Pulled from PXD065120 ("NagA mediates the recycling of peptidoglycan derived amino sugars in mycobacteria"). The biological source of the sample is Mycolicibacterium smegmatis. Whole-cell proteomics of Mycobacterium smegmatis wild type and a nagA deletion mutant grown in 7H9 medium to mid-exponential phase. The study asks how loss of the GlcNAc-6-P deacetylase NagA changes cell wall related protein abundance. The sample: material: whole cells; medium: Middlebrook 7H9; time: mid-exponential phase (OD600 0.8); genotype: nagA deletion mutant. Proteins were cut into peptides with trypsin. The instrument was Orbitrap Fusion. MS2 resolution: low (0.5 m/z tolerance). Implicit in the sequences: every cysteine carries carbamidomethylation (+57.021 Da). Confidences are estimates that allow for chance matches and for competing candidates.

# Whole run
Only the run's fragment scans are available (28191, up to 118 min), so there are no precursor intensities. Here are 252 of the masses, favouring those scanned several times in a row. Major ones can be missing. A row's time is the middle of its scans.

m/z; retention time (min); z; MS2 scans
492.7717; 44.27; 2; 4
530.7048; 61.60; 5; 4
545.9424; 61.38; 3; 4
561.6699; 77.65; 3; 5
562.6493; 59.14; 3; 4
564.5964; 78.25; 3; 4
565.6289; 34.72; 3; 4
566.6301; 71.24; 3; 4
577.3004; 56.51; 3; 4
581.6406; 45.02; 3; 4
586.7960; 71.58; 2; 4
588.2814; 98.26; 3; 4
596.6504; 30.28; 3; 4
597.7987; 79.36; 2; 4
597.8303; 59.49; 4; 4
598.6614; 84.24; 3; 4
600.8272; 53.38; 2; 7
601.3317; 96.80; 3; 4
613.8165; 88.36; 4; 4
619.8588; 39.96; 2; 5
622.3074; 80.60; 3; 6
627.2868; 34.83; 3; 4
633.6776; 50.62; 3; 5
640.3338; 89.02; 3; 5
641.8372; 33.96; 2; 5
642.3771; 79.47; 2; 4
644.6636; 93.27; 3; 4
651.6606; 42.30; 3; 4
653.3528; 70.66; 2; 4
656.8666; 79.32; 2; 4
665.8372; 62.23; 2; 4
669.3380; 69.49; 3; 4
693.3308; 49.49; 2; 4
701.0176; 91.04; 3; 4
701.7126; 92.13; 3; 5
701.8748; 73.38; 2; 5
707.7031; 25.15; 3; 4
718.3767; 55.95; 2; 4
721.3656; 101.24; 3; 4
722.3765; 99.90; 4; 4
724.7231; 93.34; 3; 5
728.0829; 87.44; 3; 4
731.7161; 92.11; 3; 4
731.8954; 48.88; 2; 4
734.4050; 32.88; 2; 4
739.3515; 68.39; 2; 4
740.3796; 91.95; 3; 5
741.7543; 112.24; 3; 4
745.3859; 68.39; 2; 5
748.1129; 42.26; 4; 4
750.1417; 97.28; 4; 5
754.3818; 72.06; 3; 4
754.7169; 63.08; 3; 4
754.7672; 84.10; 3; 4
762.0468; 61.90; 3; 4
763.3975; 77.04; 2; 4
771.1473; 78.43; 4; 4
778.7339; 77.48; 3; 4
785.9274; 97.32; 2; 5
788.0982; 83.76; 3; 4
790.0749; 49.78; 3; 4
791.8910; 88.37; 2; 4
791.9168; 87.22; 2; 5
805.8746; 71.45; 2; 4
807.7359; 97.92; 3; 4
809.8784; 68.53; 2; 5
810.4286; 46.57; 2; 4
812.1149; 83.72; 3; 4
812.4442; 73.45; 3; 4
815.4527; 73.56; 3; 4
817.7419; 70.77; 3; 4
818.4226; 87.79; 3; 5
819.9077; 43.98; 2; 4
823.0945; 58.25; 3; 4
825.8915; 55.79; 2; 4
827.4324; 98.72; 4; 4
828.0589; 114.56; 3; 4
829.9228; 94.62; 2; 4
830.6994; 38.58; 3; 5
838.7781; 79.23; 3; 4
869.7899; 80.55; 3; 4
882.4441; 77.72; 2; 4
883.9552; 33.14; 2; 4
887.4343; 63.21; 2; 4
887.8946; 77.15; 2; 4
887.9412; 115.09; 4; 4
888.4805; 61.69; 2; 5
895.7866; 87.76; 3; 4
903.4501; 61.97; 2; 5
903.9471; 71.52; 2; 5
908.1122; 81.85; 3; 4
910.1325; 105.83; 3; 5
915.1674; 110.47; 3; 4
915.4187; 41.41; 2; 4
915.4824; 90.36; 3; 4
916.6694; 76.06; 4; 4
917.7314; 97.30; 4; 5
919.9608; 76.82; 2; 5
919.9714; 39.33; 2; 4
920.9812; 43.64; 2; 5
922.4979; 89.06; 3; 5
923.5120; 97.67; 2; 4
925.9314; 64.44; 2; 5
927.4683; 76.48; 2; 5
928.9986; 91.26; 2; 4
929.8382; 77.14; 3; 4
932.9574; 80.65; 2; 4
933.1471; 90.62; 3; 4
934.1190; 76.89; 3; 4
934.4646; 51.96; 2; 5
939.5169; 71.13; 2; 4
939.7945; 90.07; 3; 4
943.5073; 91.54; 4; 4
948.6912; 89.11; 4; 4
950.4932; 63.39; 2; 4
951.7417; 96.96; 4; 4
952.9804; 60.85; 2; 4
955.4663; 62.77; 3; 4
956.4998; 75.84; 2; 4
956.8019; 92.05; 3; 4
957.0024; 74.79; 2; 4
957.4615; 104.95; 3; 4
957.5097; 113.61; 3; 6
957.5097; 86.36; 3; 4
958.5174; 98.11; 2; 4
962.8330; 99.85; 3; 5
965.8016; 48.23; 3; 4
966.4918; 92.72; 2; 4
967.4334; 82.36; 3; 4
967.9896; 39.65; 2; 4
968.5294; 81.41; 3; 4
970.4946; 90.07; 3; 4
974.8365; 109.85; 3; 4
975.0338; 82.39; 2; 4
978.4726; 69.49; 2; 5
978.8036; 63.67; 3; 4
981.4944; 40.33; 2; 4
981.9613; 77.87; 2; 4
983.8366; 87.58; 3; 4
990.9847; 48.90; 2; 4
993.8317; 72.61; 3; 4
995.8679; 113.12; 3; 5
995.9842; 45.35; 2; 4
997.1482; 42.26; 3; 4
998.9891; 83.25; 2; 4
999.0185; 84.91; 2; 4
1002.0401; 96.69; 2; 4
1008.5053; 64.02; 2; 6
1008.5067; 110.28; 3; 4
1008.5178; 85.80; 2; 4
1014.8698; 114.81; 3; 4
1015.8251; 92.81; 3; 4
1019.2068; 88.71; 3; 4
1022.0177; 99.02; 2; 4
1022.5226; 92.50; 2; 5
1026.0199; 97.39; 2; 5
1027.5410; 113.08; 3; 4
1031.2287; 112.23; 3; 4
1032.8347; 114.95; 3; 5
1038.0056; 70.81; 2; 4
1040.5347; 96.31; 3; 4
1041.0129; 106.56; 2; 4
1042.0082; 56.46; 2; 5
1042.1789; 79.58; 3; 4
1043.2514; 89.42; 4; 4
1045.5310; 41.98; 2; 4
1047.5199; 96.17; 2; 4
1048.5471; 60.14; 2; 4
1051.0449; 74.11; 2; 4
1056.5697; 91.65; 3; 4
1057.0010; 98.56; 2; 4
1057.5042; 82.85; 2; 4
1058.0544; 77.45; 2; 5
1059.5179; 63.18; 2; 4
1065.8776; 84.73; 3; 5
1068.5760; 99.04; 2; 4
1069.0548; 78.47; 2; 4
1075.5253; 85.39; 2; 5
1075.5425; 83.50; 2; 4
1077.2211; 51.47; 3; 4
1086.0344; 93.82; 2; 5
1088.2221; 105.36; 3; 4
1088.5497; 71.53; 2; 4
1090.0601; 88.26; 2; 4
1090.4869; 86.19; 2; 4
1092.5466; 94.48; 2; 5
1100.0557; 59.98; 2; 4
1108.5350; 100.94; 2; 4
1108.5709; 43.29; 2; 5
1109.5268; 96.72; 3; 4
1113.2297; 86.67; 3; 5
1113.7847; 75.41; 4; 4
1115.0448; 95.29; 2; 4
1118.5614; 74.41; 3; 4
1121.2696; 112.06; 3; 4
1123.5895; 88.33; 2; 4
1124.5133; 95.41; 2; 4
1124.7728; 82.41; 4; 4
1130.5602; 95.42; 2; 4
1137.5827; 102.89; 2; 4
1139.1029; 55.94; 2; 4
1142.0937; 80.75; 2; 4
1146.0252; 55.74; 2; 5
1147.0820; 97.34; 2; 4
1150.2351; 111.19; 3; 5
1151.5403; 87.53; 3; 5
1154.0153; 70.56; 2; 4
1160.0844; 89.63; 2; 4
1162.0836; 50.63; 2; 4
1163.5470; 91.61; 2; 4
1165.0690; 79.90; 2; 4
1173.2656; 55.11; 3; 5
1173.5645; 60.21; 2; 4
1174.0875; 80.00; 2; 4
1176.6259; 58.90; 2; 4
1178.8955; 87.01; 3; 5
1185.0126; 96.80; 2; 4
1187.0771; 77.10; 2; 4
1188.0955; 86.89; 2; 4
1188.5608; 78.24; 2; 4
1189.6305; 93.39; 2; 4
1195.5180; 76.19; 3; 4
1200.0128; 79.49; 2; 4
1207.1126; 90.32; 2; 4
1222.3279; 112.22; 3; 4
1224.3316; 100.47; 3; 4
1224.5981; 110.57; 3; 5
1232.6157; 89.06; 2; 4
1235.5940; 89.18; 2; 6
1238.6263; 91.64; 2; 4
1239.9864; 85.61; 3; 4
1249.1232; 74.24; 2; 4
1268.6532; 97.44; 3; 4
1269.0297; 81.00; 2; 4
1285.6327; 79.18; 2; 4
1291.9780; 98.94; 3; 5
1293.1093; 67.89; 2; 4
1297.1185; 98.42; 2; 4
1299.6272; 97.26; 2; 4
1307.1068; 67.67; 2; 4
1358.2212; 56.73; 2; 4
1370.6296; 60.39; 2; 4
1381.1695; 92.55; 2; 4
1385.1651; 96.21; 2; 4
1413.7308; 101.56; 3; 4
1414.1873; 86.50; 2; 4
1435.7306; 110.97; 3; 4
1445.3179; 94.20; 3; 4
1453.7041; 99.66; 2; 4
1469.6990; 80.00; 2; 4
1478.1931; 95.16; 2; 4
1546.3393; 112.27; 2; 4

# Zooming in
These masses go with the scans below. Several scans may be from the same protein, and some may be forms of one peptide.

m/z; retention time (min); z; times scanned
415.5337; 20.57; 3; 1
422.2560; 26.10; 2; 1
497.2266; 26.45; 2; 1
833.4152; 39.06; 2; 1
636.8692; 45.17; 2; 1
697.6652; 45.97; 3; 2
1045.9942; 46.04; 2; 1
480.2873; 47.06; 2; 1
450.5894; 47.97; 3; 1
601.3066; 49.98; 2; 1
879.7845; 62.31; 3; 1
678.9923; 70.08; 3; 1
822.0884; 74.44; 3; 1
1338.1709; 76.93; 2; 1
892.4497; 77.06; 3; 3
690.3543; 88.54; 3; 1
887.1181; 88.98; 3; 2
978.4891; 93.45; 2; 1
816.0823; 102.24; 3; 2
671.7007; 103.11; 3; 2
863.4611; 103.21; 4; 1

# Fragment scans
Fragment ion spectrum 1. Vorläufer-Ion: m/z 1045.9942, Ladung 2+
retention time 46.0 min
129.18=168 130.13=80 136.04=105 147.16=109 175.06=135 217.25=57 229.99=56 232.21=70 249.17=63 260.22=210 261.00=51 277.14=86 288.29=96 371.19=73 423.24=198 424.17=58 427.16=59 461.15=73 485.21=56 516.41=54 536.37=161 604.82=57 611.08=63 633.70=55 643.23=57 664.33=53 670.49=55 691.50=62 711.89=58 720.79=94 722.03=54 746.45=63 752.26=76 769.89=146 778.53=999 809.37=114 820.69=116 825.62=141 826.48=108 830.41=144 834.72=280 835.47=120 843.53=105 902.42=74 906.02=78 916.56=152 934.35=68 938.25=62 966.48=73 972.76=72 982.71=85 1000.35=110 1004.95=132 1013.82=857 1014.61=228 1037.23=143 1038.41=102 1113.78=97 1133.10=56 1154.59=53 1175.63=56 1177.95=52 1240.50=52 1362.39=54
Candidate peptides:
  SEMHANRPDSDSLDIYLK (confidence 0.99)
What each peak is: y1 (147.16); y2 (260.22); y3 (423.24); y4 (536.37); y8 (966.48); b2 (217.25); b4 (485.21); b11 (1240.50); b12^2 (664.33); b13^2 (720.79); b14^2 (778.53); b16^2 (916.56); y1-H2O (129.18); y6-H2O (746.45); b7-NH3 (809.37); prec-H2O^2 (1037.23); Imm-Y (136.04); y3 iso1 (424.17)

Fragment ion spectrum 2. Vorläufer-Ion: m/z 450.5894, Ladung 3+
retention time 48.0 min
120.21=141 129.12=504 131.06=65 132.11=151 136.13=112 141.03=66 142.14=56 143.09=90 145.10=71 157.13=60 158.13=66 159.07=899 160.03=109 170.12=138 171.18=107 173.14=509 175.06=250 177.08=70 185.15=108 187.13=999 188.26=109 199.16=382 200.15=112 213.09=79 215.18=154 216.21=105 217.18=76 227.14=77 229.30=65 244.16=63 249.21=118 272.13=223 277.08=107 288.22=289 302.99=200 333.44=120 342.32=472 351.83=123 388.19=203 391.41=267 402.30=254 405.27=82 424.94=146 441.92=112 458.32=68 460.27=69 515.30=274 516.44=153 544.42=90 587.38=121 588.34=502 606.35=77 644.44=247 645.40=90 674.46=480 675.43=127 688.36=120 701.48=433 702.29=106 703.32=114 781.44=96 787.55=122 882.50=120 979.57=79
Candidate peptides:
  TLGVPTHELLGGR (confidence 0.99)
What each peak is: y1 (175.06); y3^2 (145.10); y4 (402.30); y5 (515.30); y6 (644.44); y7 (781.44); y7^2 (391.41); y8 (882.50); y8^2 (441.92); y9 (979.57); b2 (215.18); b3 (272.13); b12^2 (588.34); y1-H2O (157.13); y1-NH3 (158.13); b7-H2O (688.36); a2 (187.13); a3 (244.16); y6 iso1 (645.40)

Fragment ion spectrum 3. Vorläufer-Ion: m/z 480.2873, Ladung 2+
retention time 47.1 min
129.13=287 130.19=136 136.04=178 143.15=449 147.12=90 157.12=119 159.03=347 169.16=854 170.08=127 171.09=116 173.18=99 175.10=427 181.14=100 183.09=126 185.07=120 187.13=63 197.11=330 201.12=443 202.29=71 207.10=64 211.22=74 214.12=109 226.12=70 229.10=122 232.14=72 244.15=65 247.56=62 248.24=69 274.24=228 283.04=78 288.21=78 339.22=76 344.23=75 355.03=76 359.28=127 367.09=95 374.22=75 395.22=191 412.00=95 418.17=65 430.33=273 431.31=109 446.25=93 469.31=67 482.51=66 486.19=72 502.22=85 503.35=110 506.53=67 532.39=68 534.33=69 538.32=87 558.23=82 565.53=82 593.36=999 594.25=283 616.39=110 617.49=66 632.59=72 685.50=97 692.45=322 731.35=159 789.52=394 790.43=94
Candidate peptides:
  AVPVYAALR (confidence 0.99)
What each peak is: y1 (175.10); y2 (288.21); y3 (359.28); y4 (430.33); y5 (593.36); y6 (692.45); y7 (789.52); y1-H2O (157.12); a2 (143.15); Imm-Y (136.04); y4 iso1 (431.31); y5 iso1 (594.25); y7 iso1 (790.43)

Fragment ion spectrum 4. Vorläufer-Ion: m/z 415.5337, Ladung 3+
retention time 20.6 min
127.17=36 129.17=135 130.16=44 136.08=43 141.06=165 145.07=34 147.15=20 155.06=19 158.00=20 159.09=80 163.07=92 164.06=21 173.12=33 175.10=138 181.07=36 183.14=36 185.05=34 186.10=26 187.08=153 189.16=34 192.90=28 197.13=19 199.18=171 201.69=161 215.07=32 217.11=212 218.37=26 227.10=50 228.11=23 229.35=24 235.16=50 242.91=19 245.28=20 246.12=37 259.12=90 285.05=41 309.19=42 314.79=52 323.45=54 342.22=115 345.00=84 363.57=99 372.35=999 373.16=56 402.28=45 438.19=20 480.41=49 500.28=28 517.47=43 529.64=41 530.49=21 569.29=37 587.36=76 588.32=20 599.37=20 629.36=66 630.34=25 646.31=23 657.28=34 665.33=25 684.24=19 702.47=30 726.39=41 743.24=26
Candidate peptides:
  ADVTDPEDARR (confidence 0.99)
What each peak is: y1 (175.10); y3 (402.28); y3^2 (201.69); y4^2 (259.12); y5 (646.31); y6^2 (372.35); b2 (187.08); b6 (599.37); a2 (159.09)

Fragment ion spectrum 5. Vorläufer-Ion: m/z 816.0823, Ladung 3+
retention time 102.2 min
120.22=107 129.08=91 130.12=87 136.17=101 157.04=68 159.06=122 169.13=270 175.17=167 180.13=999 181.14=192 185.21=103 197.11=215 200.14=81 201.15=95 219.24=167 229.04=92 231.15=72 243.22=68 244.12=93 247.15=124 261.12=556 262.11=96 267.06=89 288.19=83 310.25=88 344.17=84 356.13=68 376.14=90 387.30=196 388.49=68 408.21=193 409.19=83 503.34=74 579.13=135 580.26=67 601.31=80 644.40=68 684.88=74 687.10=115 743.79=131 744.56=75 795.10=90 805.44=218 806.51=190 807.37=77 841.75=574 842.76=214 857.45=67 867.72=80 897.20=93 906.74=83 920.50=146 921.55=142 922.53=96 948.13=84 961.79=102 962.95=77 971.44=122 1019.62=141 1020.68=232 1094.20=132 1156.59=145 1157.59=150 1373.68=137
Candidate peptides:
  LM(+15.99)FVEEPVLSEHVDGFVDVLR (confidence 0.99)
What each peak is: y1 (175.17); y2 (288.19); y3 (387.30); y5 (601.31); y7 (805.44); y8 (920.50); y9 (1019.62); y10 (1156.59); y10^2 (579.13); y12^2 (687.10); y13^2 (743.79); y15^2 (841.75); b2 (261.12); b3 (408.21); y1-H2O (157.04); b2-H2O (243.22); Imm-F (120.22); y3 iso1 (388.49)

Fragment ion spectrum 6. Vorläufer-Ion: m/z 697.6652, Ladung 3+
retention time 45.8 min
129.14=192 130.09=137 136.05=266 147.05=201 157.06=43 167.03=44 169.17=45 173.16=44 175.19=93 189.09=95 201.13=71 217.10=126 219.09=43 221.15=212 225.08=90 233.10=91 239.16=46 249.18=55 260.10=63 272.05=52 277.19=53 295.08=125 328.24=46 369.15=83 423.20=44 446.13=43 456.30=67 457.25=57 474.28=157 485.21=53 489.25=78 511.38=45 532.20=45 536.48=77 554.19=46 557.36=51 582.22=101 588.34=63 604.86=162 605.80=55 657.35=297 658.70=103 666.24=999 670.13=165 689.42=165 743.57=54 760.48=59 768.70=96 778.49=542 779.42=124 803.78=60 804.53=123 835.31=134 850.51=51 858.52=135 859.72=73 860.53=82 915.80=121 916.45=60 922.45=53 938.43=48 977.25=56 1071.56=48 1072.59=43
The same neutral mass as scan 1, in a different charge state and at about the same time. Recurring here: that scan's b2, b4, b14^2, b16^2, y1, y2 and y3.
Candidate peptides:
  SEMHANRPDSDSLDIYLK (confidence 0.90)
What each peak is: y1 (147.05); y2 (260.10); y3 (423.20); y13^2 (768.70); y14^2 (803.78); y15^3 (582.22); b2 (217.10); b4 (485.21); b6 (670.13); b14^2 (778.49); b15^2 (835.31); b16^2 (916.45); y1-H2O (129.14); a2 (189.09); Imm-Y (136.05)

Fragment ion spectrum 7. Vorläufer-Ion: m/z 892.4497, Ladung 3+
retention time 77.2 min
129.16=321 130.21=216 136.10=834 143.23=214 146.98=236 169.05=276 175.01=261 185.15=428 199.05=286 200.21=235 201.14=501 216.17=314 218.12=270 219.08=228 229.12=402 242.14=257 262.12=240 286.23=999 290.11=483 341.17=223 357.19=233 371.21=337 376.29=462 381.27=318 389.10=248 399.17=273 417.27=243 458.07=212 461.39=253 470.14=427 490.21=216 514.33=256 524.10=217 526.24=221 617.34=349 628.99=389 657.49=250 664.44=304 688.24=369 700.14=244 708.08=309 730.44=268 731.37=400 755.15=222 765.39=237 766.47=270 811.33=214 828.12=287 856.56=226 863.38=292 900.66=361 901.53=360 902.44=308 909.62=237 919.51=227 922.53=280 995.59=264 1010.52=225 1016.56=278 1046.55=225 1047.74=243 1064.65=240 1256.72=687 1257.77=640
Candidate peptides:
  DLGLAM(+15.99)AAVSSTGASAPLGSHAAEIYAK (confidence 0.99)
What each peak is: y2 (218.12); y3 (381.27); y7 (765.39); y10 (1046.55); y12 (1256.72); y12^2 (628.99); y13^2 (664.44); y14^2 (708.08); y19^2 (909.62); b2 (229.12); b3 (286.23); b4 (399.17); b5 (470.14); b6 (617.34); b7 (688.24); y1-H2O (129.16); a2 (201.14); Imm-Y (136.10); y12 iso1 (1257.77)

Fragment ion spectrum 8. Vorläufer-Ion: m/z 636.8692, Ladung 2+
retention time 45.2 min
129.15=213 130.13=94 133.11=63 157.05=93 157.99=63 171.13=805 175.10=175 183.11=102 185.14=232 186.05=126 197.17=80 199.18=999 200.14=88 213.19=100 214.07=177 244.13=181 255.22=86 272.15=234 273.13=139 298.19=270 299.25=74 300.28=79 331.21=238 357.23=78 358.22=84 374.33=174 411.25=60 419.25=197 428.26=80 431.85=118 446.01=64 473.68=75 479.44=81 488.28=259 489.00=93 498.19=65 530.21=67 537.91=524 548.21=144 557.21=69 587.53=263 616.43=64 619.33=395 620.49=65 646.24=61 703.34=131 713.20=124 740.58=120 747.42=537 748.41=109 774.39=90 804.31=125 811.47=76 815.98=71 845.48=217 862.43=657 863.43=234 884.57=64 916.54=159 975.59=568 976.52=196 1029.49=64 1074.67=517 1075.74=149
Candidate peptides:
  VVVLDKAEFPR (confidence 0.99)
What each peak is: y1 (175.10); y2 (272.15); y3 (419.25); y4 (548.21); y5 (619.33); y6 (747.42); y6^2 (374.33); y7 (862.43); y7^2 (431.85); y8 (975.59); y8^2 (488.28); y9 (1074.67); y9^2 (537.91); y10^2 (587.53); b2 (199.18); b3 (298.19); b4 (411.25); y1-H2O (157.05); y2-NH3 (255.22); y4-H2O (530.21); a2 (171.13); y5 iso1 (620.49); y6 iso1 (748.41); y7 iso1 (863.43); y8 iso1 (976.52); y9 iso1 (1075.74)

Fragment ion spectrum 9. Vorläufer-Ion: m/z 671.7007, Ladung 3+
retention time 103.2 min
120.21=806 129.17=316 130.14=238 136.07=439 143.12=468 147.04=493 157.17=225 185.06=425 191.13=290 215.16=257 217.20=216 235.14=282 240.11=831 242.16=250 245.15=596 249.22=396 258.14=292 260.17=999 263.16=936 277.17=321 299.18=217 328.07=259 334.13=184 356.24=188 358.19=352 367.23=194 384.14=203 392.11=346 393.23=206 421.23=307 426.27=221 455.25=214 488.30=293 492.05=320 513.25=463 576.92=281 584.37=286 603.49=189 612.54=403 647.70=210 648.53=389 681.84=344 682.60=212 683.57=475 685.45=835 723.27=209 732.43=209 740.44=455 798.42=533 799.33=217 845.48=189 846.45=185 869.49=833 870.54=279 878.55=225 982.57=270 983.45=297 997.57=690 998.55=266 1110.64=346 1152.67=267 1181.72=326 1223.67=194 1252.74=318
Candidate peptides:
  GTVYIVQAALQALTASGHGR (confidence 0.99)
What each peak is: y4 (426.27); y5 (513.25); y6 (584.37); y7 (685.45); y8 (798.42); y9 (869.49); y10 (997.57); y11 (1110.64); y12 (1181.72); y13 (1252.74); y15^2 (740.44); y17^2 (878.55); b3 (258.14); b4 (421.23); y1-H2O (157.17); y2-NH3 (215.16); Imm-Y (136.07); y8 iso1 (799.33); y9 iso1 (870.54); y10 iso1 (998.55)

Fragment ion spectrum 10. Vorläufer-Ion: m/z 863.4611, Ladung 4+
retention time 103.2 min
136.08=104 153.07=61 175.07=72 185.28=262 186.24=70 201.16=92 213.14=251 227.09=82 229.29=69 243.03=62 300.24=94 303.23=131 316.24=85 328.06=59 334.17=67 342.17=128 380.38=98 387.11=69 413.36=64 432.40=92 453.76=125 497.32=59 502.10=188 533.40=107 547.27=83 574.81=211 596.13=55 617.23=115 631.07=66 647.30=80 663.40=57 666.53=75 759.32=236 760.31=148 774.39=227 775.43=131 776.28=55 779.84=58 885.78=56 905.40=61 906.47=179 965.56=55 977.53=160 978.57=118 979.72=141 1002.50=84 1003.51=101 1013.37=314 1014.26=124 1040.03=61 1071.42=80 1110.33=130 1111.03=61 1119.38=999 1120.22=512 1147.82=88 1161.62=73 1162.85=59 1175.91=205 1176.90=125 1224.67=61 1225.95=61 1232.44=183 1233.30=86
Candidate peptides:
  LVEAFGEEILLPDGALNRPALAAIAFPDDEKR (confidence 0.99)
What each peak is: y1 (175.07); y2 (303.23); y3 (432.40); y4 (547.27); y6 (759.32); y6^2 (380.38); y7 (906.47); y7^2 (453.76); y8 (977.53); y10 (1161.62); y19^2 (1013.37); y21^2 (1119.38); y22^2 (1175.91); b2 (213.14); b3 (342.17); b4 (413.36); b6 (617.23); a2 (185.28); b21^2 or y21-H2O^2 (1110.33); y23^2 or y11 (1232.44); y6 iso1 (760.31); y8 iso1 (978.57)

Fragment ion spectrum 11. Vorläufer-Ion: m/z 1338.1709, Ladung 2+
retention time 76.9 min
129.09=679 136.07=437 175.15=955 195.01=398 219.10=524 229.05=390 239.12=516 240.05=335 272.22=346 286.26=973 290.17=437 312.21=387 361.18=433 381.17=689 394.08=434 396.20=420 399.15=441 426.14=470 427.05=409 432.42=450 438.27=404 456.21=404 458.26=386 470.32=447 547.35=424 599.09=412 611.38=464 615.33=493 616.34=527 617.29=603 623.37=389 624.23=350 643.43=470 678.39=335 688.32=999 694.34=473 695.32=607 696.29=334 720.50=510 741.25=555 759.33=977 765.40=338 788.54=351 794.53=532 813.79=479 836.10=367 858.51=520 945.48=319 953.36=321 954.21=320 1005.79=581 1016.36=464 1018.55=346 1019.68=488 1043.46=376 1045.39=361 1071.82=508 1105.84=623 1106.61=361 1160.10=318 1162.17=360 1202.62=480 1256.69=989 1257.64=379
The same neutral mass as scan 7, at another charge and at about the same time. The peaks in common include that scan's b3, b4, b5, b6, b7, y3, y7 and y12.
Candidate peptides:
  DLGLAM(+15.99)AAVSSTGASAPLGSHAAEIYAK (confidence 0.99)
What each peak is: y3 (381.17); y5 (623.37); y6 (694.34); y7 (765.40); y12 (1256.69); b2 (229.05); b3 (286.26); b4 (399.15); b5 (470.32); b6 (617.29); b7 (688.32); b8 (759.33); b9 (858.51); b10 (945.48); y1-H2O (129.09); Imm-Y (136.07); y12 iso1 (1257.64)

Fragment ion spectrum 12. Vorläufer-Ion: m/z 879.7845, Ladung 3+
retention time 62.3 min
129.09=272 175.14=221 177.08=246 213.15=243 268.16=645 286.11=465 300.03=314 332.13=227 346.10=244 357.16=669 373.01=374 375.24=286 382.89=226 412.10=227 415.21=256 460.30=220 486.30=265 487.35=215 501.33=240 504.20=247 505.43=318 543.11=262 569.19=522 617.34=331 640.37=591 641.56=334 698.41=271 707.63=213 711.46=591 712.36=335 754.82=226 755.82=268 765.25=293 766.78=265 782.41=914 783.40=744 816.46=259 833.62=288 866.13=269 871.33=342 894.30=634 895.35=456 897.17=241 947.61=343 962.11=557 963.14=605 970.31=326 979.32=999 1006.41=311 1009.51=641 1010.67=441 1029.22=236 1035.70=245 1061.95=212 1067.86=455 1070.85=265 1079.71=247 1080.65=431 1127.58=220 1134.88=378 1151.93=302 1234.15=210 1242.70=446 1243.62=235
Candidate peptides:
  ATIAFLGLGHM(+15.99)GGPM(+15.99)AANLAAAGHTVR (confidence 0.99)
What each peak is: y1 (175.14); y3 (375.24); y5 (569.19); y6 (640.37); y7 (711.46); y8 (782.41); y10 (1009.51); y10^2 (505.43); y11 (1080.65); y14^2 (698.41); y16^2 (755.82); y22^2 (1067.86); b3 (286.11); b4 (357.16); b6 (617.34); b13 (1242.70); b3-H2O (268.16); b5-H2O (486.30); b5 or y16^3 (504.20); a9 or y25-H2O^3 (816.46); y7 iso1 (712.36); y10 iso1 (1010.67); b13 iso1 (1243.62)

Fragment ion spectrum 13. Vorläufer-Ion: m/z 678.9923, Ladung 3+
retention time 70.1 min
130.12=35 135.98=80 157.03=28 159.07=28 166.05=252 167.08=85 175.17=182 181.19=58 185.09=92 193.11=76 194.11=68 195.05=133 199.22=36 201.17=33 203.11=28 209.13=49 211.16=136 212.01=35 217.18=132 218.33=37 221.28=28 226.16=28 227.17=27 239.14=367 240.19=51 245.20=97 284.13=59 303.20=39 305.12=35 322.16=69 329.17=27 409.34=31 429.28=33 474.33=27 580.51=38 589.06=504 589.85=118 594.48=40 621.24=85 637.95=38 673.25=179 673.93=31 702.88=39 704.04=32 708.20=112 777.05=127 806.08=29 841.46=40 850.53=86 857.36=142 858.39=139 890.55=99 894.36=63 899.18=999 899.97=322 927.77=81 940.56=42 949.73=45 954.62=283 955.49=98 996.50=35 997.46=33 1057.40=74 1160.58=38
Candidate peptides:
  RM(+15.99)DGEVIDFVELDMPPR (confidence 0.45)
  HTPFFNNYRPQFYFR with an M+1 precursor (confidence 0.10)
  another sequence or form (confidence 0.45)
Another sequence also explains some of the peaks.
What each peak is (best match): y1 (175.17); y3^2 (185.09); y7 (857.36); y7^2 (429.28); b5^2 (303.20); b7^2 (409.34); y1-H2O (157.03); b10-H2O (1160.58); prec-H2O^3 (673.25)

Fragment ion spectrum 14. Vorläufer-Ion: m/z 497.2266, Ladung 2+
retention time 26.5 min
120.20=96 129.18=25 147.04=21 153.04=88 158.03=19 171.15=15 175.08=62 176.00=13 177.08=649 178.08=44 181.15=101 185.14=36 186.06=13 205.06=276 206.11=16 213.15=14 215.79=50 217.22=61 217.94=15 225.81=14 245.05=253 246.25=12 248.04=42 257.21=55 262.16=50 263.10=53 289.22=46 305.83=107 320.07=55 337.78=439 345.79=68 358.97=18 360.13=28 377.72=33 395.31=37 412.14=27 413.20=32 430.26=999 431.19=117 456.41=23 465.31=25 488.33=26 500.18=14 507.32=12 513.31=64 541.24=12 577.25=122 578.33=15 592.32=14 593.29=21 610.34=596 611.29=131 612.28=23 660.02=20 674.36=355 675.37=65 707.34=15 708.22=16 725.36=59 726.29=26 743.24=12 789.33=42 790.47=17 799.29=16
Candidate peptides:
  GFDPM(+15.99)PASR (confidence 0.99)
What each peak is: y1 (175.08); y2 (262.16); y4 (430.26); y4^2 (215.79); y5 (577.25); y5^2 (289.22); y6 (674.36); y6^2 (337.78); y7 (789.33); y7^2 (395.31); b2 (205.06); b3 (320.07); y2-NH3 (245.05); y4-H2O (412.14); y4-NH3 (413.20); a2 (177.08); prec-H2O^2 (488.33); Imm-F (120.20); y4 iso1 (431.19); y5 iso1 (578.33); y6 iso1 (675.37); y7 iso1 (790.47)

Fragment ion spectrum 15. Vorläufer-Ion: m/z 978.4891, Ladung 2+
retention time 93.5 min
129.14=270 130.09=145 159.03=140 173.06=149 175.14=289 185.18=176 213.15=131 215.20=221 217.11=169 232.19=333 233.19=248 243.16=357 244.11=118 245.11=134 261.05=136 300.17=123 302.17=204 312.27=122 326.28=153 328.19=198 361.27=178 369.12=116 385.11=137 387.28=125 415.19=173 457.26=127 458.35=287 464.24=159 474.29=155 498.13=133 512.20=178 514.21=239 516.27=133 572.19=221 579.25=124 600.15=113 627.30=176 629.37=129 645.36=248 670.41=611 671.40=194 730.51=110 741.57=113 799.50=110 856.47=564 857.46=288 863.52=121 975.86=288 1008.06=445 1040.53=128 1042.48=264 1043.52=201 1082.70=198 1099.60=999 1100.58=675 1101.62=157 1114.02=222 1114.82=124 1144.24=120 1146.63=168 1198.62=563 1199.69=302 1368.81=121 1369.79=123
Candidate peptides:
  IETDEGLVGWGEPVLEGR (confidence 0.99)
What each peak is: y1 (175.14); y2 (232.19); y3 (361.27); y4 (474.29); y6 (670.41); y7 (799.50); y8 (856.47); y9 (1042.48); y10 (1099.60); y11 (1198.62); y13 (1368.81); b2 (243.16); b6 (645.36); b8 (857.46); y4-NH3 (457.26); b3-H2O (326.28); b6-H2O (627.30); a2 (215.20); Imm-W (159.03); y6 iso1 (671.40); y9 iso1 (1043.52); y11 iso1 (1199.69); y13 iso1 (1369.79)

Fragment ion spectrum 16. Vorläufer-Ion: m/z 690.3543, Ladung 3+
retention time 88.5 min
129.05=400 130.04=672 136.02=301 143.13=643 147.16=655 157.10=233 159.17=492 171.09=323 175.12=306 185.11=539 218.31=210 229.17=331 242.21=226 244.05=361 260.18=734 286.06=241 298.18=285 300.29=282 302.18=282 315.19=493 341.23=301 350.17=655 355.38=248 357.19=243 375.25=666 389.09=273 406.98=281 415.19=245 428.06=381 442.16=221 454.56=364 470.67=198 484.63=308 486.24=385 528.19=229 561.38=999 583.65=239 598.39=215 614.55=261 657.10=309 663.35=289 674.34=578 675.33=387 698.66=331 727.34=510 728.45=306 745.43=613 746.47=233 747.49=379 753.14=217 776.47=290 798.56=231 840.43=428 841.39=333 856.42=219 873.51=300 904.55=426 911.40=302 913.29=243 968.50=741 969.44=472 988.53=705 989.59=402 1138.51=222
Candidate peptides:
  GGGIHM(+15.99)SALAGIDQALWDLK (confidence 0.99)
What each peak is: y1 (147.16); y2 (260.18); y3 (375.25); y4 (561.38); y5 (674.34); y6 (745.43); y7 (873.51); y8 (988.53); b8 (727.34); b9 (840.43); b10 (911.40); b11 (968.50); b11^2 (484.63); y2-H2O (242.21); y3-H2O (357.19); y7-NH3 (856.42); Imm-W (159.17); b8 iso1 (728.45); y6 iso1 (746.47); b11 iso1 (969.44); y8 iso1 (989.59)

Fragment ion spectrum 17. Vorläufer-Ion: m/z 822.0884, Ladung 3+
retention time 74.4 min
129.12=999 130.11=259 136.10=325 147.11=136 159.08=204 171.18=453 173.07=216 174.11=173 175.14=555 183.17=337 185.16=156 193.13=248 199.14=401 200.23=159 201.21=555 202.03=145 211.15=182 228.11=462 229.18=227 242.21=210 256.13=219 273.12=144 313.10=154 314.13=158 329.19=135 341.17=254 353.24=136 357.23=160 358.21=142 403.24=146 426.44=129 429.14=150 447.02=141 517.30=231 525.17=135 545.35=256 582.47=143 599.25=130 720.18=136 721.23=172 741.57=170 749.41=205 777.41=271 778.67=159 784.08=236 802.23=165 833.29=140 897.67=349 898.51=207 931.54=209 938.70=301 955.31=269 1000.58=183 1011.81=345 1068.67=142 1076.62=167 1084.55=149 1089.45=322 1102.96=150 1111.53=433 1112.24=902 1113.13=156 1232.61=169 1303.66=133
Candidate peptides:
  VVVTSSITGPITGYPGWSHYGASK (confidence 0.60)
  another sequence or form (confidence 0.40)
What each peak is: y1 (147.11); y5 (525.17); y7 (749.41); y10 (1089.45); b2 (199.14); y1-H2O (129.12); a2 (171.18); y10^2 or a6 (545.35); Imm-Y (136.10); Imm-W (159.08)

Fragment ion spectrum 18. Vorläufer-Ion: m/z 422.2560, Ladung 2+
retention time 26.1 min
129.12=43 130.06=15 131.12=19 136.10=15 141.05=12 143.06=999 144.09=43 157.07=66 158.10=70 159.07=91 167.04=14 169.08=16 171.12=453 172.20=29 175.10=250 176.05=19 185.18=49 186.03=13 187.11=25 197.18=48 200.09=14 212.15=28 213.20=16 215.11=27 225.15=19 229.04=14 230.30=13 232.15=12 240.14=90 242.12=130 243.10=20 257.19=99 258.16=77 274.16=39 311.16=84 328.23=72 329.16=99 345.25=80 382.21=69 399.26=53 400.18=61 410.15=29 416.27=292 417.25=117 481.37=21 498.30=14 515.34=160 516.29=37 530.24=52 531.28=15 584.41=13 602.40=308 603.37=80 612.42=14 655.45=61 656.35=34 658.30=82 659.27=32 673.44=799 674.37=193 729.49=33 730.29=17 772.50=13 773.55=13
Candidate peptides:
  AVASVAAVR (confidence 0.99)
What each peak is: y1 (175.10); y2 (274.16); y3 (345.25); y4 (416.27); y5 (515.34); y6 (602.40); y7 (673.44); b2 (171.12); b3 (242.12); b4 (329.16); y1-H2O (157.07); y1-NH3 (158.10); y2-NH3 (257.19); y4-NH3 (399.26); y7-H2O (655.45); b4-H2O (311.16); b5-H2O (410.15); b6-H2O (481.37); a2 (143.06); y5 iso1 (516.29); y6 iso1 (603.37); y7 iso1 (674.37)

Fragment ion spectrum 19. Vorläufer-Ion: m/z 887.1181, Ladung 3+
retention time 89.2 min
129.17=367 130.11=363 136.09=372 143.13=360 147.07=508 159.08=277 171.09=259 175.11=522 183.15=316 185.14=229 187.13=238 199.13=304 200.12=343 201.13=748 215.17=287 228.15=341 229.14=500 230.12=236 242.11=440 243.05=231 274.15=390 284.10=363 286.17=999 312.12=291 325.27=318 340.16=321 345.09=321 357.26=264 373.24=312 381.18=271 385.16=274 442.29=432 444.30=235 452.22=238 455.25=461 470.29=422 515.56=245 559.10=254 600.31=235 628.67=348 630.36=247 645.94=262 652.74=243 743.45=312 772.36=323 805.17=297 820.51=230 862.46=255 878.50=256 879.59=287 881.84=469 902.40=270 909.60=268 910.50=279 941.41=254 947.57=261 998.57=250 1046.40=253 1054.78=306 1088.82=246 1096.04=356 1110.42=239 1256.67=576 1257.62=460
Against scan 11, the neutral mass is about 15.99 Da lighter. The peaks in common include that scan's b2, b3, b5, y3 and y12.
Candidate peptides:
  DLGLAMAAVSSTGASAPLGSHAAEIYAK (confidence 0.90)
What each peak is: y1 (147.07); y3 (381.18); y5^2 (312.12); y8 (902.40); y10 (1046.40); y12 (1256.67); y16^2 (772.36); y19^2 (909.60); y23^2 (1096.04); b2 (229.14); b3 (286.17); b5 (470.29); b20^2 (879.59); y1-H2O (129.17); y2-H2O (200.12); b5-H2O (452.22); b11-H2O (998.57); a2 (201.13); y15^2 or b8 (743.45); Imm-Y (136.09); y12 iso1 (1257.62)

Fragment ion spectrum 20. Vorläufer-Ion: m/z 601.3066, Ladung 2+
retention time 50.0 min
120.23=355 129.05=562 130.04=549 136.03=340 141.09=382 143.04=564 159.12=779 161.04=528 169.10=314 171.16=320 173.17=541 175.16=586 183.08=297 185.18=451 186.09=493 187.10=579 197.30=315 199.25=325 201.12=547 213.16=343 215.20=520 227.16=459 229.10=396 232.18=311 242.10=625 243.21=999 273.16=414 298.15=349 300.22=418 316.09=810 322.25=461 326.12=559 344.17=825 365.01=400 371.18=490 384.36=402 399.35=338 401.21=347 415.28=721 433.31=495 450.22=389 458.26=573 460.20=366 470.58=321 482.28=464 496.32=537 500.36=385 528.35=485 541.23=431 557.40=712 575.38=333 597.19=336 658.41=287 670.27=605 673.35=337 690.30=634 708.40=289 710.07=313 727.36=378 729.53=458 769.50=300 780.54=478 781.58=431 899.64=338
Candidate peptides:
  RWDAEAVAQR (confidence 0.40)
  DIAAEVADLER (confidence 0.10)
  another sequence or form (confidence 0.50)
Another sequence also explains some of the peaks.
What each peak is (best match): y1 (175.16); y6 (673.35); b3 (458.26); b5 (658.41); a1 (129.05); Imm-W (159.12)

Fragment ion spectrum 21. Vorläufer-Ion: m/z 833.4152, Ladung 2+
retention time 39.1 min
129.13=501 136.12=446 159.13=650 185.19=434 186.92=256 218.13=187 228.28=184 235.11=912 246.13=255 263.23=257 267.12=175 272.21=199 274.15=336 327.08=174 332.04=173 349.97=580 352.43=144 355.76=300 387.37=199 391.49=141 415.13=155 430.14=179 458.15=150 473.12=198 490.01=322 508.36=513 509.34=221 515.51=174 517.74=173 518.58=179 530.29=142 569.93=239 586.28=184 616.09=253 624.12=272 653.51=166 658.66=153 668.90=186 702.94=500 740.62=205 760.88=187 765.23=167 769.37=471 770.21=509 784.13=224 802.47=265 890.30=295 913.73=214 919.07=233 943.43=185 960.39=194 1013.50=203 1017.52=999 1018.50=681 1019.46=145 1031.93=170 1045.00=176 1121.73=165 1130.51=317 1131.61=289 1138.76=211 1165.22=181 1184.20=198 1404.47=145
Candidate peptides:
  VYSWIGGDRPSETAK (confidence 0.99)
What each peak is: y2 (218.13); y9 (960.39); y10 (1017.52); y11 (1130.51); y14^2 (784.13); b2 (263.23); b3 (349.97); y1-H2O (129.13); y9-NH3 (943.43); b3-H2O (332.04); a2 (235.11); a4 (508.36); Imm-Y (136.12); Imm-W (159.13); y10 iso1 (1018.50)

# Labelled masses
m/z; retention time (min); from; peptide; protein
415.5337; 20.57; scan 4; ADVTDPEDARR; 3-oxoacyl-[acyl-carrier-protein] reductase (A0QP46)
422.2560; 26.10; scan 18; AVASVAAVR; Mandelate racemase/muconate lactonizing protein (Galactonate dehydratase) (I7GG66)
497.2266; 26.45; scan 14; GFDPM(+15.99)PASR; mmsB
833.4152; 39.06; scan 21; VYSWIGGDRPSETAK; Mandelate racemase/muconate lactonizing protein (Galactonate dehydratase) (I7GG66)
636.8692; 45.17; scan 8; VVVLDKAEFPR; Geranylgeranyl reductase (I7G7T9)
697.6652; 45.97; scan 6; SEMHANRPDSDSLDIYLK; Geranylgeranyl reductase (I7G7T9)
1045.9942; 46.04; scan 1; SEMHANRPDSDSLDIYLK; Geranylgeranyl reductase (I7G7T9)
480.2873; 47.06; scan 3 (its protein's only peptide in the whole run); AVPVYAALR; Pyridoxal-dependent decarboxylase (I7GBI6) (rests on one peptide)
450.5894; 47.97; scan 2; TLGVPTHELLGGR; Mandelate racemase/muconate lactonizing protein (Galactonate dehydratase) (I7GG66)
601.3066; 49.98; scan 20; RWDAEAVAQR (only a guess); DEAD/DEAH box helicase (I7GG60), if the peptide is right
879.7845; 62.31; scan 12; ATIAFLGLGHM(+15.99)GGPM(+15.99)AANLAAAGHTVR; mmsB
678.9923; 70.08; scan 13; RM(+15.99)DGEVIDFVELDMPPR (only a guess); DEAD/DEAH box helicase (I7GG60), if the peptide is right
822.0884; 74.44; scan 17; VVVTSSITGPITGYPGWSHYGASK (uncertain); 3-oxoacyl-[acyl-carrier-protein] reductase (A0QP46), if the peptide is right
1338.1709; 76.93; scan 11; DLGLAM(+15.99)AAVSSTGASAPLGSHAAEIYAK; mmsB
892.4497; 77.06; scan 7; DLGLAM(+15.99)AAVSSTGASAPLGSHAAEIYAK; mmsB
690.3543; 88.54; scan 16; GGGIHM(+15.99)SALAGIDQALWDLK; Mandelate racemase/muconate lactonizing protein (Galactonate dehydratase) (I7GG66)
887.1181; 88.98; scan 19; DLGLAMAAVSSTGASAPLGSHAAEIYAK; mmsB
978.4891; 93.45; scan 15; IETDEGLVGWGEPVLEGR; Mandelate racemase/muconate lactonizing protein (Galactonate dehydratase) (I7GG66)
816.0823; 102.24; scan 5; LM(+15.99)FVEEPVLSEHVDGFVDVLR; Mandelate racemase/muconate lactonizing protein (Galactonate dehydratase) (I7GG66)
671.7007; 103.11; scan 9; GTVYIVQAALQALTASGHGR; 3-oxoacyl-[acyl-carrier-protein] reductase (A0QP46)
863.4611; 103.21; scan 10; LVEAFGEEILLPDGALNRPALAAIAFPDDEKR; coaE

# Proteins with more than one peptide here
- Scans 1, 6 and 8: 2 peptides of Geranylgeranyl reductase (MSMEI_0998, I7G7T9). These scans cover residues 30-40 and 182-199 of its 395 residues.
- Scans 2, 5, 15, 16, 18 and 21: 6 peptides of Mandelate racemase/muconate lactonizing protein (Galactonate dehydratase) (MSMEI_6017, I7GG66). These scans cover residues 20-37, 75-94, 97-109, 116-130, 163-171 and 205-225 of its 382 residues.
- Scans 4 and 9: 2 peptides of 3-oxoacyl-[acyl-carrier-protein] reductase (MSMEG_0269, A0QP46). These scans cover residues 63-73 and 118-137 of its 259 residues. Scan 17 may belong here too.
- Scans 7, 11, 12, 14 and 19: 3 peptides of 3-hydroxyisobutyrate dehydrogenase (mmsB, A0QSJ0). These scans cover residues 2-37 and 244-271 of its 290 residues.